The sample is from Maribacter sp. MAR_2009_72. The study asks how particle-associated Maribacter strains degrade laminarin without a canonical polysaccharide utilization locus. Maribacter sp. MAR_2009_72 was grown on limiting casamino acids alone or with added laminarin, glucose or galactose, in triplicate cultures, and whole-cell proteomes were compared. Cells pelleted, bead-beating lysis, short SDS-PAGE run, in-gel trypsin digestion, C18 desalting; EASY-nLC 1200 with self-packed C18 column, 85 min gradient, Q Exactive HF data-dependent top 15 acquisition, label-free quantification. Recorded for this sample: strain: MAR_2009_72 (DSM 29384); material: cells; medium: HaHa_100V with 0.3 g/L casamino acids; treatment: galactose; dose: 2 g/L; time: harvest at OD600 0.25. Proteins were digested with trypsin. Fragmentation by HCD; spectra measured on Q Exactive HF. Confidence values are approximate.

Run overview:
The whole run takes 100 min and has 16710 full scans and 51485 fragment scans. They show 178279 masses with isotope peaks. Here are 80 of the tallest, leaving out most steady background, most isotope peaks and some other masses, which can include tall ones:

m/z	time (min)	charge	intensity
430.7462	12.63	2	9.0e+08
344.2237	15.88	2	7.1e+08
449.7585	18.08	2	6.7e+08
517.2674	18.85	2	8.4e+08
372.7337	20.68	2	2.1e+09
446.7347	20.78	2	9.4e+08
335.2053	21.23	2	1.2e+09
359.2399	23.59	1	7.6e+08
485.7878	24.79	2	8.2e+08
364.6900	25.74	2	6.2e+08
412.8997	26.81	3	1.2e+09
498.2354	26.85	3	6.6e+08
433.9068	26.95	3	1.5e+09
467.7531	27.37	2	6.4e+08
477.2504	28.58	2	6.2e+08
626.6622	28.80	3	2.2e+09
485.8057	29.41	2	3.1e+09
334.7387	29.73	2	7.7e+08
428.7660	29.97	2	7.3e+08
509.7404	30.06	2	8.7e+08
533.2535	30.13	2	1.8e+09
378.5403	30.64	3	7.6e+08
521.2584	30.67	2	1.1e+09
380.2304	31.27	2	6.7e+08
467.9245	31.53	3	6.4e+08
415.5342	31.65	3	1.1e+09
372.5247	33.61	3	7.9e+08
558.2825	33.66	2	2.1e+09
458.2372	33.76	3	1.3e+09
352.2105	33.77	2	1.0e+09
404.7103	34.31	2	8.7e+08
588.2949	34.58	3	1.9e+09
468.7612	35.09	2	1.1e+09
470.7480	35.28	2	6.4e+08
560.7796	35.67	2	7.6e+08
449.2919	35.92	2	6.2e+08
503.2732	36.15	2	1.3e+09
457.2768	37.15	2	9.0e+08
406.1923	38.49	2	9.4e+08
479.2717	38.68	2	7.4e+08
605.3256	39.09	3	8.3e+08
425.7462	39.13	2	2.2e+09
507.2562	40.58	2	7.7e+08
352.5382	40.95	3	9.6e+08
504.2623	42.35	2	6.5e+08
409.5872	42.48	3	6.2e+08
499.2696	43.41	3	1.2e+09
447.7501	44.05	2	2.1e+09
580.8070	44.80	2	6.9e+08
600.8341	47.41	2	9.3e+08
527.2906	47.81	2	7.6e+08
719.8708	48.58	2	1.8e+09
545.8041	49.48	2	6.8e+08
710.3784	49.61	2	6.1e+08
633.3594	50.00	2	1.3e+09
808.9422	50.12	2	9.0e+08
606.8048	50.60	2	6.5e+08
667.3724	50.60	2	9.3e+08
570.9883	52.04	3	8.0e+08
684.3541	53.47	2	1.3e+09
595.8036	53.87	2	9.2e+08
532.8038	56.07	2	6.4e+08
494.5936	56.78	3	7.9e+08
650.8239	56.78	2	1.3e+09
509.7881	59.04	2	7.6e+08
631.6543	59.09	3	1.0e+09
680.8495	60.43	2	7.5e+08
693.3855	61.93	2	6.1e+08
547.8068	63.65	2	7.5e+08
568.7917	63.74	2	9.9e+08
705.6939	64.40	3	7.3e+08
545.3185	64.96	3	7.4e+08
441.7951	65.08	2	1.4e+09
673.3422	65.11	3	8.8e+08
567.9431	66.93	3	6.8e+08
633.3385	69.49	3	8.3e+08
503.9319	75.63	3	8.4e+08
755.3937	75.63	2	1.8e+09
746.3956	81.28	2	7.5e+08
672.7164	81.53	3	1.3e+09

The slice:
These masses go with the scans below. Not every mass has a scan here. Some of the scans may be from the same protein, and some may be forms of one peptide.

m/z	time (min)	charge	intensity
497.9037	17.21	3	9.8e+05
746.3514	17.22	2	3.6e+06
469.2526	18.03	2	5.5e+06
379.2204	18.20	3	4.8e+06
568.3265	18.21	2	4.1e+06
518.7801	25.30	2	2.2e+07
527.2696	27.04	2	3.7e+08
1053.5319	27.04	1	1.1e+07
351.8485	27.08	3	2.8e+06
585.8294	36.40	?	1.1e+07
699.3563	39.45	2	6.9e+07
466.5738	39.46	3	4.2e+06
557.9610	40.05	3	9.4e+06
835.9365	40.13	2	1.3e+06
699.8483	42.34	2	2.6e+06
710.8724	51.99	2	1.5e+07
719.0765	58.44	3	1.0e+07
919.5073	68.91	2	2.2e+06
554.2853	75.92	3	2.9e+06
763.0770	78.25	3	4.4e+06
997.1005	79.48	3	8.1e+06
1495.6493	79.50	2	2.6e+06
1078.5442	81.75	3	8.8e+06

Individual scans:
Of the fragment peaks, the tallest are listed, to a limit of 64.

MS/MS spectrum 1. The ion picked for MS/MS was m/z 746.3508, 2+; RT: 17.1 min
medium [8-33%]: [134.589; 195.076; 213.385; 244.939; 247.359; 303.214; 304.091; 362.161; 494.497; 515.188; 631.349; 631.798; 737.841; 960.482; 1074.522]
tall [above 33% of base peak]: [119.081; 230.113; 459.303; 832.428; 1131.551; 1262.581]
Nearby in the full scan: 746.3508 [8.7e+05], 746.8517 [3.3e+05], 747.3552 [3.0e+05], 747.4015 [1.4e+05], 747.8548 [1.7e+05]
Best candidate: TQMGNQGGSGDGVRK
Confidence: 0.99
Annotated peaks: b2+ 230.113, y2+ 303.214, y4+ 459.303, b5-NH3+ 515.188, y6+ 631.349, y13++ 631.798, parent-NH3++ 737.841, y9+ 832.428, y10+ 960.482, y11+ 1074.522, y12+ 1131.551, y13+ 1262.581

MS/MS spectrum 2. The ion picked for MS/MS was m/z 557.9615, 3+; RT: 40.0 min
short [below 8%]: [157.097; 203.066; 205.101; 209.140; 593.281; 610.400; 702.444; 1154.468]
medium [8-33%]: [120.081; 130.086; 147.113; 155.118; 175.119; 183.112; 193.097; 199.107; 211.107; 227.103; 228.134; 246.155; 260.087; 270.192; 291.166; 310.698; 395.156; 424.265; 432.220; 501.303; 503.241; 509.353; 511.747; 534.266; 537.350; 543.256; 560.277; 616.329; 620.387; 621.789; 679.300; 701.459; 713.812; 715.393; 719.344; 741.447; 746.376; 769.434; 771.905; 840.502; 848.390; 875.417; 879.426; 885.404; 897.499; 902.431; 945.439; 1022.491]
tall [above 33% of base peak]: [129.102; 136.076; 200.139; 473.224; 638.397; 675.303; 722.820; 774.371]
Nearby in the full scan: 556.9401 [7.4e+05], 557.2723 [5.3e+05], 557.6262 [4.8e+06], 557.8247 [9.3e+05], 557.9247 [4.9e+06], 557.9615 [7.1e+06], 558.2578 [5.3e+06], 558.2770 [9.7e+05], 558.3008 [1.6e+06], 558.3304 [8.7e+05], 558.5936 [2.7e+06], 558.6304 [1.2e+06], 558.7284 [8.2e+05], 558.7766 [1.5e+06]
Best candidate: RIPGITMQVDQGEAR selected as M+1
Confidence: 0.99
Annotated peaks: y1+ 175.119, y2+ 246.155, b2+ 270.192, b6-H2O++ 310.698, b4+ 424.265, y4+ 432.220, a5+ 509.353, b5+ 537.350, y5-NH3+ 543.256, y5+ 560.277, a6+ 610.400, b6-H2O+ 620.387, b6+ 638.397, y6+ 675.303, a7+ 741.447, b7+ 769.434, y7+ 774.371, y8-NH3+ 885.404, b8+ 897.499, y8+ 902.431

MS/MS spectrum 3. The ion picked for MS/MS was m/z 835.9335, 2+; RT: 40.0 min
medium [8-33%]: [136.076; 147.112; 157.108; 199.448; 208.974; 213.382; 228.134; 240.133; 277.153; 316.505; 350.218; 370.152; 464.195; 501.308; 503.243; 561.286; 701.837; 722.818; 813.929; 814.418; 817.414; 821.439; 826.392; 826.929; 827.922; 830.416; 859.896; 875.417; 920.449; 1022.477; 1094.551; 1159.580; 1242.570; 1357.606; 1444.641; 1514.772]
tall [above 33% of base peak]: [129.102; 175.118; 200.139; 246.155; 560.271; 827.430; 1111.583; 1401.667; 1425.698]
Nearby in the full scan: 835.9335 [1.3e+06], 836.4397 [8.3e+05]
Best candidate: RIPGITMQVDQGEAR
Confidence: 0.75
Other contenders: something unlisted, probability 0.25
Annotated peaks: y1-H2O+ 157.108, y1+ 175.118, internal-QV-CO 200.139, internal-QV 228.134, y2+ 246.155, b3-NH3+ 350.218, y5+ 560.271, parent-H2O++ 826.929, parent-NH3++ 827.430, b10-NH3+ 1094.551, b10+ 1111.583, y13+ 1401.667, b13+ 1425.698, y14+ 1514.772

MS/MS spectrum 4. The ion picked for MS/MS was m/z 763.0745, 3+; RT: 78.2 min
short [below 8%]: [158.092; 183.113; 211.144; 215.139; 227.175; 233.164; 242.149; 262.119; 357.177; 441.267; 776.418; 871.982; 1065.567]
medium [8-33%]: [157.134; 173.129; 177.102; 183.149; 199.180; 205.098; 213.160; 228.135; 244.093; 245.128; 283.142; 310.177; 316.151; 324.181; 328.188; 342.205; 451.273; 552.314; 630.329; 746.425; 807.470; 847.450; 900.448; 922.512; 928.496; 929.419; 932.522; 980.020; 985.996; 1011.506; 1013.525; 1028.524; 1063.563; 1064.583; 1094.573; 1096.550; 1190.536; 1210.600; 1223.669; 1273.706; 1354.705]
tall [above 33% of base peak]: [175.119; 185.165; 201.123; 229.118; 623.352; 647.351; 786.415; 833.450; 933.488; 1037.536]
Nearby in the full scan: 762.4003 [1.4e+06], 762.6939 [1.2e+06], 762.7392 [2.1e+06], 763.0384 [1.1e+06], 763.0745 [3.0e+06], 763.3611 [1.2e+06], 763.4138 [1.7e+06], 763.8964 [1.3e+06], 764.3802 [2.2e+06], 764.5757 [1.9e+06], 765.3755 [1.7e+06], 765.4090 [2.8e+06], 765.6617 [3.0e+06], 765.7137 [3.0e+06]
Best candidate: VIDDTEARLPLMVSVPFIDR selected as M+1
Confidence: 0.99
Annotated peaks: y1-NH3+ 158.092, y1+ 175.119, internal-LP-CO 183.149, a2+ 185.165, internal-ID-CO 201.123, internal-LP 211.144, b2+ 213.160, internal-ID 229.118, internal-PF 245.128, b3-H2O+ 310.177, y5++ 324.181, b3+ 328.188, y5-NH3+ 630.329, y5+ 647.351, y6+ 746.425, y14++ 807.470, y7+ 833.450, y15++ 871.982, b8+ 900.448, y16++ 922.512, y8+ 932.522, b17-H2O++ 933.488, y17++ 980.020, b9+ 1013.525, y18-H2O++ 1028.524, y18++ 1037.536, y9+ 1063.563, b11+ 1223.669, y11+ 1273.706, b12+ 1354.705

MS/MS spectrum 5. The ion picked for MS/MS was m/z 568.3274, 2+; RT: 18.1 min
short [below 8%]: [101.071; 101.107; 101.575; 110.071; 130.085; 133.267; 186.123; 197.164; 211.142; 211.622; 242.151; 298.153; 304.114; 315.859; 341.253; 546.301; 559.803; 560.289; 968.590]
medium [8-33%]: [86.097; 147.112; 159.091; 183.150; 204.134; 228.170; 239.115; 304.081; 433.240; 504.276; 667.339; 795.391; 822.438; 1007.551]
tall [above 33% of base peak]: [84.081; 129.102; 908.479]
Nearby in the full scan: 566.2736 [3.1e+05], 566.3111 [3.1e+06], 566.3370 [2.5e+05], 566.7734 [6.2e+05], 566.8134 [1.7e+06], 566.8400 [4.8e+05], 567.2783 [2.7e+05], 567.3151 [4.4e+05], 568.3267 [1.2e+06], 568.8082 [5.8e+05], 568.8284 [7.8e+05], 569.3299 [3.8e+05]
Best candidate: KVLQYATGAGK
Confidence: 0.99
Annotated peaks: K-NH3 immonium 84.081, L/I immonium 86.097, Q immonium 101.071, a1+ 101.107, y1-H2O+ 129.102, y1-NH3+ 130.085, y1+ 147.112, y2-H2O+ 186.123, y2+ 204.134, b2-NH3+ 211.142, b2+ 228.170, b3+ 341.253, y5+ 433.240, y6+ 504.276, y7+ 667.339, y8+ 795.391, y9+ 908.479, y10+ 1007.551

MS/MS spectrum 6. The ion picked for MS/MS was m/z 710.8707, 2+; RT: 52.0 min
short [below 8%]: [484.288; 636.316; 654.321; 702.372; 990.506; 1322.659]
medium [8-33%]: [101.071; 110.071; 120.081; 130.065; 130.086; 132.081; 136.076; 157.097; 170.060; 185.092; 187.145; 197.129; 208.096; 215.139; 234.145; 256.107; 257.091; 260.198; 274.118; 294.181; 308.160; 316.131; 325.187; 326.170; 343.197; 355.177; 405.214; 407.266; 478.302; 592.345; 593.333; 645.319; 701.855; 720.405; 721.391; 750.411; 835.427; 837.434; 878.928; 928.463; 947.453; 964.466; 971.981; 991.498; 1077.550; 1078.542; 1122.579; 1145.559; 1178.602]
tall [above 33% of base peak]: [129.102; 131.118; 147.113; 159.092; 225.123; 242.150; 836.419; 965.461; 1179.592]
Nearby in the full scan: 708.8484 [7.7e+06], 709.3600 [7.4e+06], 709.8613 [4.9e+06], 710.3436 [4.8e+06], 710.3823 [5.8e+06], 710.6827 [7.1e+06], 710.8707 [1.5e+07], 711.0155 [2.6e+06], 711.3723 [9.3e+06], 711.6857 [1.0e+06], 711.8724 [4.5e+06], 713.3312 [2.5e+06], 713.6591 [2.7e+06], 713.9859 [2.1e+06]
Best candidate: LQTLEDQN[Deamidated]AFLK
Confidence: 0.55
Other contenders: LQTLEDQ[Deamidated]NAFLK, probability 0.40
Localization is not certain.
Annotated peaks, taking the likeliest candidate: Q immonium 101.071, F immonium 120.081, y1-H2O+ 129.102, y1-NH3+ 130.086, y1+ 147.113, internal-TL-CO 187.145, internal-TL-H2O 197.129, internal-TL 215.139, b2-NH3+ 225.123, b2+ 242.150, y2+ 260.198, b3-H2O+ 325.187, b3-NH3+ 326.170, b3+ 343.197, y3+ 407.266, y4+ 478.302, y5+ 593.333, y11-H2O++ 645.319, y11++ 654.321, parent-H2O++ 701.855, y6+ 721.391, y7+ 836.419, y8-H2O+ 947.453, y8+ 965.461, y9+ 1078.542, y10+ 1179.592

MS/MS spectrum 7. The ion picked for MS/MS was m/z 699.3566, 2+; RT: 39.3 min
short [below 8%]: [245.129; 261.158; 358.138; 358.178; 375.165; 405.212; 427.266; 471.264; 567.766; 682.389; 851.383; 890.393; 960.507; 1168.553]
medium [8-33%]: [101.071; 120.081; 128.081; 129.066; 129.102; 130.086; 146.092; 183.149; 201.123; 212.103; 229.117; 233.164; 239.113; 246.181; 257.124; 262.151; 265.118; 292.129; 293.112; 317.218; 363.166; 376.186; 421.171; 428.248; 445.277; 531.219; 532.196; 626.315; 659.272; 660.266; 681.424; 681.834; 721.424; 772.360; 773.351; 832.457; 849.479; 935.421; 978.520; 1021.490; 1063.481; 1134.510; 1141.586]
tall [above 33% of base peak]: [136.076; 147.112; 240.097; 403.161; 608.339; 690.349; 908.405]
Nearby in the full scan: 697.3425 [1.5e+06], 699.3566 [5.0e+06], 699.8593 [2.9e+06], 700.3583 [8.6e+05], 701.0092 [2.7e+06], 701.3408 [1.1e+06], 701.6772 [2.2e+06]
Best candidate: QQYEQIYQAVK
Confidence: 0.99
Annotated peaks: a1+ 101.071, y1-H2O+ 129.102, y1-NH3+ 130.086, Y immonium 136.076, y1+ 147.112, b2-H2O+ 239.113, b2-NH3+ 240.097, y2+ 246.181, b2+ 257.124, internal-YE-CO 265.118, internal-QY 292.129, internal-YE 293.112, y3+ 317.218, internal-YQA 363.166, b3-NH3+ 403.161, internal-QIY 405.212, internal-QYE 421.171, y4-H2O+ 427.266, y4-NH3+ 428.248, y4+ 445.277, b4-H2O+ 531.219, y5+ 608.339, y10-H2O++ 626.315, b5-H2O+ 659.272, b5-NH3+ 660.266, parent-H2O++ 690.349, y6+ 721.424, b6-H2O+ 772.360, b6-NH3+ 773.351, y7-NH3+ 832.457, y7+ 849.479, b7-H2O+ 935.421, y8-H2O+ 960.507, y8+ 978.520, b8-H2O+ 1063.481, b9-H2O+ 1134.510, y9+ 1141.586

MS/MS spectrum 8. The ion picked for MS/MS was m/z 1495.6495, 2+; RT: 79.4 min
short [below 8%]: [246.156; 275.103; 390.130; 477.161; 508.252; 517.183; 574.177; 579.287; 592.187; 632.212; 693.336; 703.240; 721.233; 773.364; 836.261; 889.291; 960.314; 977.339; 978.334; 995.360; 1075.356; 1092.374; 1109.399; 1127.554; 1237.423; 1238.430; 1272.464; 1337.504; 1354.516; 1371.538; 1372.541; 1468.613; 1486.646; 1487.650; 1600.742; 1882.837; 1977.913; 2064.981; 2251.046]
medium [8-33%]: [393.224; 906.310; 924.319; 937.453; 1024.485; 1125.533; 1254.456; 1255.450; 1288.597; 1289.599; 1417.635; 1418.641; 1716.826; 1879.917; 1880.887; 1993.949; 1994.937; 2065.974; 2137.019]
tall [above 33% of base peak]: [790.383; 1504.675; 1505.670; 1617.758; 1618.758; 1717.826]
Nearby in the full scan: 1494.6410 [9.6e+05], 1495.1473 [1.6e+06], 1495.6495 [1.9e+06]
Best candidate: EYDSDENAANYVISEYTSFPNADFAR selected as M+2
Confidence: 0.99
Annotated peaks: y2+ 246.156, b2-H2O+ 275.103, b3-H2O+ 390.130, y3+ 393.224, b4-H2O+ 477.161, y4+ 508.252, y5+ 579.287, b5-H2O+ 592.187, y6+ 693.336, b6-H2O+ 721.233, y7-NH3+ 773.364, y7+ 790.383, b7-NH3+ 836.261, b8-H2O+ 906.310, b8+ 924.319, y8+ 937.453, b9-H2O+ 977.339, b9-NH3+ 978.334, b9+ 995.360, y9+ 1024.485, b10-NH3+ 1092.374, b10+ 1109.399, y10+ 1125.533, b11-H2O+ 1254.456, b11-NH3+ 1255.450, b11+ 1272.464, y11+ 1288.597, y11+ M+1 1289.599, b12-NH3+ 1354.516, b12+ 1371.538, b12+ M+1 1372.541, y12+ 1417.635, y12+ M+1 1418.641, y13-H2O+ 1486.646, y13-NH3+ 1487.650, y13+ 1504.675, y13+ M+1 1505.670, y14-NH3+ 1600.742, y14+ 1617.758, y14+ M+1 1618.758, y15+ 1716.826, y15+ M+1 1717.826, y17+ 1993.949, y17+ M+1 1994.937, y18+ 2064.981, y18+ M+1 2065.974

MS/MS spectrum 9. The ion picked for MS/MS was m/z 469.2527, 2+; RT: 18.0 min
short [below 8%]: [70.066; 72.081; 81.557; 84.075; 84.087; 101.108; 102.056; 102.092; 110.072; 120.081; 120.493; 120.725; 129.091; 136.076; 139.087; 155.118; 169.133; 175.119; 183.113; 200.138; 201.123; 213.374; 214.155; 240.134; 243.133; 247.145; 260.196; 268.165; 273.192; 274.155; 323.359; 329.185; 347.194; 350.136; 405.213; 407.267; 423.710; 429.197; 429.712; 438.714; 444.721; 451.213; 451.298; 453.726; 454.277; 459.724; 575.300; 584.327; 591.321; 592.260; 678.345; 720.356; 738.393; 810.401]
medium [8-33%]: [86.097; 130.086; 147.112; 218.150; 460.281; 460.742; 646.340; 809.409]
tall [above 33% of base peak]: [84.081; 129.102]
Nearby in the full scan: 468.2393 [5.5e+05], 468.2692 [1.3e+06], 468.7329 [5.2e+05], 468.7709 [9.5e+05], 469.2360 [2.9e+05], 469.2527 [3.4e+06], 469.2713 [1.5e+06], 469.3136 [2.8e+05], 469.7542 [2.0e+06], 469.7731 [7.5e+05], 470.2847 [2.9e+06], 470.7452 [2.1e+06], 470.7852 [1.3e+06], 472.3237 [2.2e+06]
Best candidate: KYADLEAK
Confidence: 0.99
Annotated peaks: K-NH3 immonium 84.081, L/I immonium 86.097, a1+ 101.108, E immonium 102.056, y1-H2O+ 129.102, y1-NH3+ 130.086, Y immonium 136.076, y1+ 147.112, y2-H2O+ 200.138, y2-NH3+ 201.123, y2+ 218.150, b2-H2O+ 274.155, y3-H2O+ 329.185, y3+ 347.194, internal-YAD 350.136, y7++ 405.213, internal-ADLE 429.197, y4+ 460.281, parent-NH3++ 460.742, y5+ 575.300, b5+ 591.321, y6+ 646.340, b6+ 720.356, y7+ 809.409

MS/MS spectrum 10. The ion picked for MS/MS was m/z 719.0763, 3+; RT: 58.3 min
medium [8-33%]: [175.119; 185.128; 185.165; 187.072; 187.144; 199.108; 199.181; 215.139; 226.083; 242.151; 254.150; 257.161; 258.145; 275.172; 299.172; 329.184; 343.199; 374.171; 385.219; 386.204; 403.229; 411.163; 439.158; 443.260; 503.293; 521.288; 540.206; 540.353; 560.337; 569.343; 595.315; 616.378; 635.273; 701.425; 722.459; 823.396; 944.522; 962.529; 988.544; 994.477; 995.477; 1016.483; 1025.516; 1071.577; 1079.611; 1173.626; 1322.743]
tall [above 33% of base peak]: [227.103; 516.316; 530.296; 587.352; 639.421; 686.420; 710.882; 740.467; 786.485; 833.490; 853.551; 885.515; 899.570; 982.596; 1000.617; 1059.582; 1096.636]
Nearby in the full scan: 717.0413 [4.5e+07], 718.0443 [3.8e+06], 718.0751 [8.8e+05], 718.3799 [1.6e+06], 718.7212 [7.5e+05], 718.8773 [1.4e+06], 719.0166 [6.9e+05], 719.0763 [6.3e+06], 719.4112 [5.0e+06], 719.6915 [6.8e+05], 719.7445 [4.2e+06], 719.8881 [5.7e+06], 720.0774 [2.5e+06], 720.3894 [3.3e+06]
Best candidate: KGQLLVTIENPEFVALQQK
Confidence: 0.99
Annotated peaks: internal-AL 185.128, internal-TI-CO 187.144, internal-PE-CO 199.108, internal-TI 215.139, internal-PE 227.103, internal-QL 242.151, y2-H2O+ 257.161, y2-NH3+ 258.145, y2+ 275.172, internal-GQL 299.172, internal-PEF 374.171, y3-H2O+ 385.219, y3-NH3+ 386.204, y3+ 403.229, y4+ 516.316, y9-H2O++ 521.288, y9++ 530.296, b5+ 540.353, y5+ 587.352, b6+ 639.421, y6+ 686.420, b7-H2O+ 722.459, b7+ 740.467, y7+ 833.490, b8+ 853.551, y8-H2O+ 944.522, y8+ 962.529, b9+ 982.596, y9+ 1059.582, b10-NH3+ 1079.611, b10+ 1096.636, y10+ 1173.626, b12+ 1322.743

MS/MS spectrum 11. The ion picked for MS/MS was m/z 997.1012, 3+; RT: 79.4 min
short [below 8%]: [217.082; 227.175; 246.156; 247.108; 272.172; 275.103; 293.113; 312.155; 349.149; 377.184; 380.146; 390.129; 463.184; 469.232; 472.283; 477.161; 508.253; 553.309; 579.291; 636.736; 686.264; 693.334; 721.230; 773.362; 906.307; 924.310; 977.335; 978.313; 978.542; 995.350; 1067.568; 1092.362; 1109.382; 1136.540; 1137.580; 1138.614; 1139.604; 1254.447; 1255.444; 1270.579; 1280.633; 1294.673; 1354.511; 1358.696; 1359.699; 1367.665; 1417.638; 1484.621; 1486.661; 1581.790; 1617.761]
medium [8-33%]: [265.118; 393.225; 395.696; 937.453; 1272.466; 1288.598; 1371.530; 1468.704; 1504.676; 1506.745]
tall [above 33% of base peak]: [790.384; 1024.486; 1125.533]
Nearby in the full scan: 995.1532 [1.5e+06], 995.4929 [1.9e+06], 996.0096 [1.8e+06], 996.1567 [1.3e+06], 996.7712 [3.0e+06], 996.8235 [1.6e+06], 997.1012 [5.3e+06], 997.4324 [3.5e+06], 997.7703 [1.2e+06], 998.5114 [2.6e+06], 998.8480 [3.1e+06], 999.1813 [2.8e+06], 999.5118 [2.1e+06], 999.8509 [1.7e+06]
Best candidate: EYDSDENAANYVISEYTSFPNADFAR selected as M+1
Confidence: 0.99
Annotated peaks: internal-SE 217.082, y2+ 246.156, a2+ 265.118, b2-H2O+ 275.103, b2+ 293.113, internal-ANY 349.149, internal-NYV 377.184, a3+ 380.146, b3-H2O+ 390.129, y3+ 393.225, y7++ 395.696, y8++ 469.232, b4-H2O+ 477.161, y4+ 508.253, y5+ 579.291, y6+ 693.334, b6-H2O+ 721.230, y7-NH3+ 773.362, y7+ 790.384, b8-H2O+ 906.307, y8+ 937.453, b9+ 995.350, y9+ 1024.486, y10+ 1125.533, b11-H2O+ 1254.447, b11-NH3+ 1255.444, y11-H2O+ 1270.579, b11+ 1272.466, y11+ 1288.598, b12-NH3+ 1354.511, b12+ 1371.530, y12+ 1417.638, b13+ 1484.621, y13-H2O+ 1486.661, y13+ 1504.676, y14+ 1617.761

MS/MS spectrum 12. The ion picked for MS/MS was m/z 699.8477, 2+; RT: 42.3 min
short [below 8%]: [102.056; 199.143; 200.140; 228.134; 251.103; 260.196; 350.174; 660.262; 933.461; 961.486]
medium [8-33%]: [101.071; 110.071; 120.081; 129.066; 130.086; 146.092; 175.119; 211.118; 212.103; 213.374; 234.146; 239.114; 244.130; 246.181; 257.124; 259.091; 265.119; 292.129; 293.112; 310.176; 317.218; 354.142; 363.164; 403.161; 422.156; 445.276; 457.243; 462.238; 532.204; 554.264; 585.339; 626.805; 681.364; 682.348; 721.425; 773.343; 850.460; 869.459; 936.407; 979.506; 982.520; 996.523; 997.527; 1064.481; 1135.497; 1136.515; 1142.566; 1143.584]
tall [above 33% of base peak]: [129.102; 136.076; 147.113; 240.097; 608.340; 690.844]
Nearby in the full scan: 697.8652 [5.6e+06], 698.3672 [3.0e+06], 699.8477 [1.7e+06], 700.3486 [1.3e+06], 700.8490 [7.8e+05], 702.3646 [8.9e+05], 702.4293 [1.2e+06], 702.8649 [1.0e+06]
Relative to scan 7, this peptide measures about 0.98 Da heavier. Recurring here: scan 7's b2+, y1+, y2+, y3+, y4+, y5+ and y6+. Moved by the same mass: scan 7's y7+ to 850.460, y8+ to 979.506, y9+ to 1142.566.
Best candidate: QQYEQ[Deamidated]IYQAVK
Confidence: 0.99
Annotated peaks: a1+ 101.071, E immonium 102.056, y1-H2O+ 129.102, y1-NH3+ 130.086, Y immonium 136.076, y1+ 147.113, b2-H2O+ 239.114, b2-NH3+ 240.097, y2+ 246.181, b2+ 257.124, internal-EQ[Deamidated] 259.091, internal-YE-CO 265.119, internal-QY 292.129, internal-YE 293.112, y3+ 317.218, internal-YQA 363.164, b3-NH3+ 403.161, internal-YEQ[Deamidated] 422.156, y4+ 445.276, b4-NH3+ 532.204, y5+ 608.340, b5-H2O+ 660.262, parent-H2O++ 690.844, y6+ 721.425, b6-H2O+ 773.343, y7+ 850.460, b7-H2O+ 936.407, y8+ 979.506, b9-H2O+ 1135.497, y9+ 1142.566

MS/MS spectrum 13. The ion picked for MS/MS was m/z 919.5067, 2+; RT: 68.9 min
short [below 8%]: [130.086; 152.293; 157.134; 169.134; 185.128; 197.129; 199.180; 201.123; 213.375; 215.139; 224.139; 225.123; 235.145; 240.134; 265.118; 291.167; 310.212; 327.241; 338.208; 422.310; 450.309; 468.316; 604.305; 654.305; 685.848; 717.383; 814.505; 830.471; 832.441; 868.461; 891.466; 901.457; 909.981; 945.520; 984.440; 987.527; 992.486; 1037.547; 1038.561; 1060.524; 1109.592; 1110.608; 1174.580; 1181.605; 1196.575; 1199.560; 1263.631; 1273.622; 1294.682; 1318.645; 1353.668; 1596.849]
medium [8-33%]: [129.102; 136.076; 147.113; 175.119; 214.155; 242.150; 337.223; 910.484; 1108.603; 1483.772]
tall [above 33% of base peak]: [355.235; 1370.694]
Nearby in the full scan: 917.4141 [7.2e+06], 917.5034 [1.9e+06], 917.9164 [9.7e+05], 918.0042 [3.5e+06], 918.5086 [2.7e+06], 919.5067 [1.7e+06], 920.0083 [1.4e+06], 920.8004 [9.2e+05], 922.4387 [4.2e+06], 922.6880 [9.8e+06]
Best candidate: QLLIPVNDDIITNVDR
Confidence: 0.99
Annotated peaks: internal-PV-CO 169.134, y1+ 175.119, internal-PV 197.129, a2+ 214.155, internal-IT 215.139, b2-H2O+ 224.139, b2-NH3+ 225.123, b2+ 242.150, internal-IPV 310.212, a3+ 327.241, b3-H2O+ 337.223, b3-NH3+ 338.208, b3+ 355.235, b4-H2O+ 450.309, b4+ 468.316, y5+ 604.305, internal-PVNDDI 654.305, y12++ 685.848, y6+ 717.383, y7+ 830.471, parent-H2O++ 910.484, y9+ 1060.524, y10+ 1174.580, y11+ 1273.622, y12-NH3+ 1353.668, y12+ 1370.694, y13+ 1483.772, y14+ 1596.849

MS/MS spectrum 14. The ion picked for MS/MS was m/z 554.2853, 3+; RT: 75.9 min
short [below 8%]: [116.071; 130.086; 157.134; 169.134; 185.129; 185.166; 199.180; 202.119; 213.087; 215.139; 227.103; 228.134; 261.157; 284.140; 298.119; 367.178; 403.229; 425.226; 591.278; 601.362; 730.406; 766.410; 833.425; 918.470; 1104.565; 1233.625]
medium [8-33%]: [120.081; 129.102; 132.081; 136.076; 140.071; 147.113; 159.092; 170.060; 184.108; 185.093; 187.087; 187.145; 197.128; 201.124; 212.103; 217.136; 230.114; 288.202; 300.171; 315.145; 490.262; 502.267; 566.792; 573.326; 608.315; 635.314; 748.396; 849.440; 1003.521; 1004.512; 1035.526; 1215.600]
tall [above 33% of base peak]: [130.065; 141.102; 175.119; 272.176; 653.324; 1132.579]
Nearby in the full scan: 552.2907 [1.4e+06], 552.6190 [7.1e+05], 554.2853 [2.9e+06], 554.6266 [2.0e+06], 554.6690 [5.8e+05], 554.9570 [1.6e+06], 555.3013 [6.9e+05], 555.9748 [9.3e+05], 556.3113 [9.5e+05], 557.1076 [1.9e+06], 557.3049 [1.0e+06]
Best candidate: unidentified

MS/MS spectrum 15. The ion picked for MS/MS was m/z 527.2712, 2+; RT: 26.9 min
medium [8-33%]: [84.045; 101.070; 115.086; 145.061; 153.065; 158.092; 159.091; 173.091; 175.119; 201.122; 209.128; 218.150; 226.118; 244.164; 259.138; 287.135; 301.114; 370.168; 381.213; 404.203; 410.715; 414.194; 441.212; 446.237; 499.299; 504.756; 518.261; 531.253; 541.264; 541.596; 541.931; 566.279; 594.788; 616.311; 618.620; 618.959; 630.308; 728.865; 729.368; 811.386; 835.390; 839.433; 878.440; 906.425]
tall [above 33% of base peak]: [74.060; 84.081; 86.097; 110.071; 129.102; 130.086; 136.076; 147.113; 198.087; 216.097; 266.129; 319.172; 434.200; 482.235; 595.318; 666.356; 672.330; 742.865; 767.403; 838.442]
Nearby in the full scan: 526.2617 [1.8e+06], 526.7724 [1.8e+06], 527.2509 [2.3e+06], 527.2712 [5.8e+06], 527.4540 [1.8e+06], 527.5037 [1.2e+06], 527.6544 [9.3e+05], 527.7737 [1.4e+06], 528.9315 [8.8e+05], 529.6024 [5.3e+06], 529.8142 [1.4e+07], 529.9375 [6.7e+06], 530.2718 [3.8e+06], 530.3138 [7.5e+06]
Best candidate: GSAATALYGSR
Confidence: 0.99
Annotated peaks: T immonium 74.060, L/I immonium 86.097, Y immonium 136.076, b2+ 145.061, y1-NH3+ 158.092, y1+ 175.119, b3-H2O+ 198.087, b3+ 216.097, a4+ 259.138, b4+ 287.135, y3+ 319.172, b5-H2O+ 370.168, y8-H2O++ 410.715, b6-H2O+ 441.212, y9-H2O++ 446.237, y4+ 482.235, parent-H2O++ 518.261, y5+ 595.318, y6+ 666.356, y7+ 767.403, y8+ 838.442

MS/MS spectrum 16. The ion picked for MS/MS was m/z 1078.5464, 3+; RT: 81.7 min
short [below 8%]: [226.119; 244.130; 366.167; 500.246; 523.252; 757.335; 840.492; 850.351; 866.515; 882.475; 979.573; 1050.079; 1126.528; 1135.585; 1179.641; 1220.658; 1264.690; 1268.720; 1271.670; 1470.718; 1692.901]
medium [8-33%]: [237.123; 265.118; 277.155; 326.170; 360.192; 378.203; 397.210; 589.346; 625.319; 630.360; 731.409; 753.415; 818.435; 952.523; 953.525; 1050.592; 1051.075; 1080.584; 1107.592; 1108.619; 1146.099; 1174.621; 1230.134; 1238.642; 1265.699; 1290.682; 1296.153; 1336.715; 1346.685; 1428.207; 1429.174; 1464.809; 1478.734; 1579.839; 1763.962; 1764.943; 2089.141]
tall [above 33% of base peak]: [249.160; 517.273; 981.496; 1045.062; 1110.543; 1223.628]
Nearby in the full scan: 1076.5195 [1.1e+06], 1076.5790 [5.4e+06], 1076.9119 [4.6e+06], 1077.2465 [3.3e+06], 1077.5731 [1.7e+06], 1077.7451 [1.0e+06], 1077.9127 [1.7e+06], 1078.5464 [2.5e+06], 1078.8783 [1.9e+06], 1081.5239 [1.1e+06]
Best candidate: YITYTDQGMAPLDAIDKIIEYSTIPGTSR selected as M+1
Confidence: 0.99
Annotated peaks: internal-TY-CO 237.123, internal-DK 244.130, a2+ 249.160, internal-TY 265.118, b2+ 277.155, internal-PLD 326.170, b3-H2O+ 360.192, internal-TYT 366.167, b3+ 378.203, internal-APLD 397.210, y5-NH3+ 500.246, y5+ 517.273, b4-H2O+ 523.252, internal-PLDAID 625.319, y6+ 630.360, y7+ 731.409, b6+ 757.335, y8+ 818.435, y16++ 882.475, y9+ 981.496, y19++ 1045.062, y20++ 1080.584, y10+ 1110.543, y21++ 1146.099, y22++ 1174.621, y11+ 1223.628, y23-NH3++ 1230.134, y23++ 1238.642, y24++ 1296.153, y12+ 1336.715, y25++ 1346.685, y26++ 1428.207, y13+ 1464.809, y27++ 1478.734, y14+ 1579.839, y15+ 1692.901, y16+ 1763.962, y19+ 2089.141

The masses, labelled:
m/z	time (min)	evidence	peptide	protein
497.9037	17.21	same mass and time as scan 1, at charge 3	TQMGNQGGSGDGVRK	-
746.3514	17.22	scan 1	TQMGNQGGSGDGVRK	-
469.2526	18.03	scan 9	KYADLEAK	Chemotaxis protein MotB (A0A1H4R5U2)
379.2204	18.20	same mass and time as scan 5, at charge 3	KVLQYATGAGK	-
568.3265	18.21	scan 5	KVLQYATGAGK	-
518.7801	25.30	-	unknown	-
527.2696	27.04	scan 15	GSAATALYGSR	-
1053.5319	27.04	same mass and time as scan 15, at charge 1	GSAATALYGSR	-
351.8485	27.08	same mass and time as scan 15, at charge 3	GSAATALYGSR	-
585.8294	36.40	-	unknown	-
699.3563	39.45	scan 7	QQYEQIYQAVK	-
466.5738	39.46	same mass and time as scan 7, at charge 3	QQYEQIYQAVK	-
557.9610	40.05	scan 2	RIPGITMQVDQGEAR selected as M+1	-
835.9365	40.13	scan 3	RIPGITMQVDQGEAR (uncertain)	-
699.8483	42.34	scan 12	QQYEQ[Deamidated]IYQAVK	-
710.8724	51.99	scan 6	LQTLEDQN[Deamidated]AFLK (site uncertain)	Chemotaxis protein MotB (A0A1H4R5U2)
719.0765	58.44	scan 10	KGQLLVTIENPEFVALQQK	-
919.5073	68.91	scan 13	QLLIPVNDDIITNVDR	-
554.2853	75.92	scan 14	unknown	-
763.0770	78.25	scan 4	VIDDTEARLPLMVSVPFIDR selected as M+1	-
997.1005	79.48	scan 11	EYDSDENAANYVISEYTSFPNADFAR selected as M+1	-
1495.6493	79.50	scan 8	EYDSDENAANYVISEYTSFPNADFAR selected as M+2	-
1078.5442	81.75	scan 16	YITYTDQGMAPLDAIDKIIEYSTIPGTSR selected as M+1	-

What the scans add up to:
- Scans 6 and 9: 2 peptides of Chemotaxis protein MotB (SAMN05192540_2766, A0A1H4R5U2, Maribacter dokdonensis). These scans cover residues 23-30 and 59-70 of its 284 residues.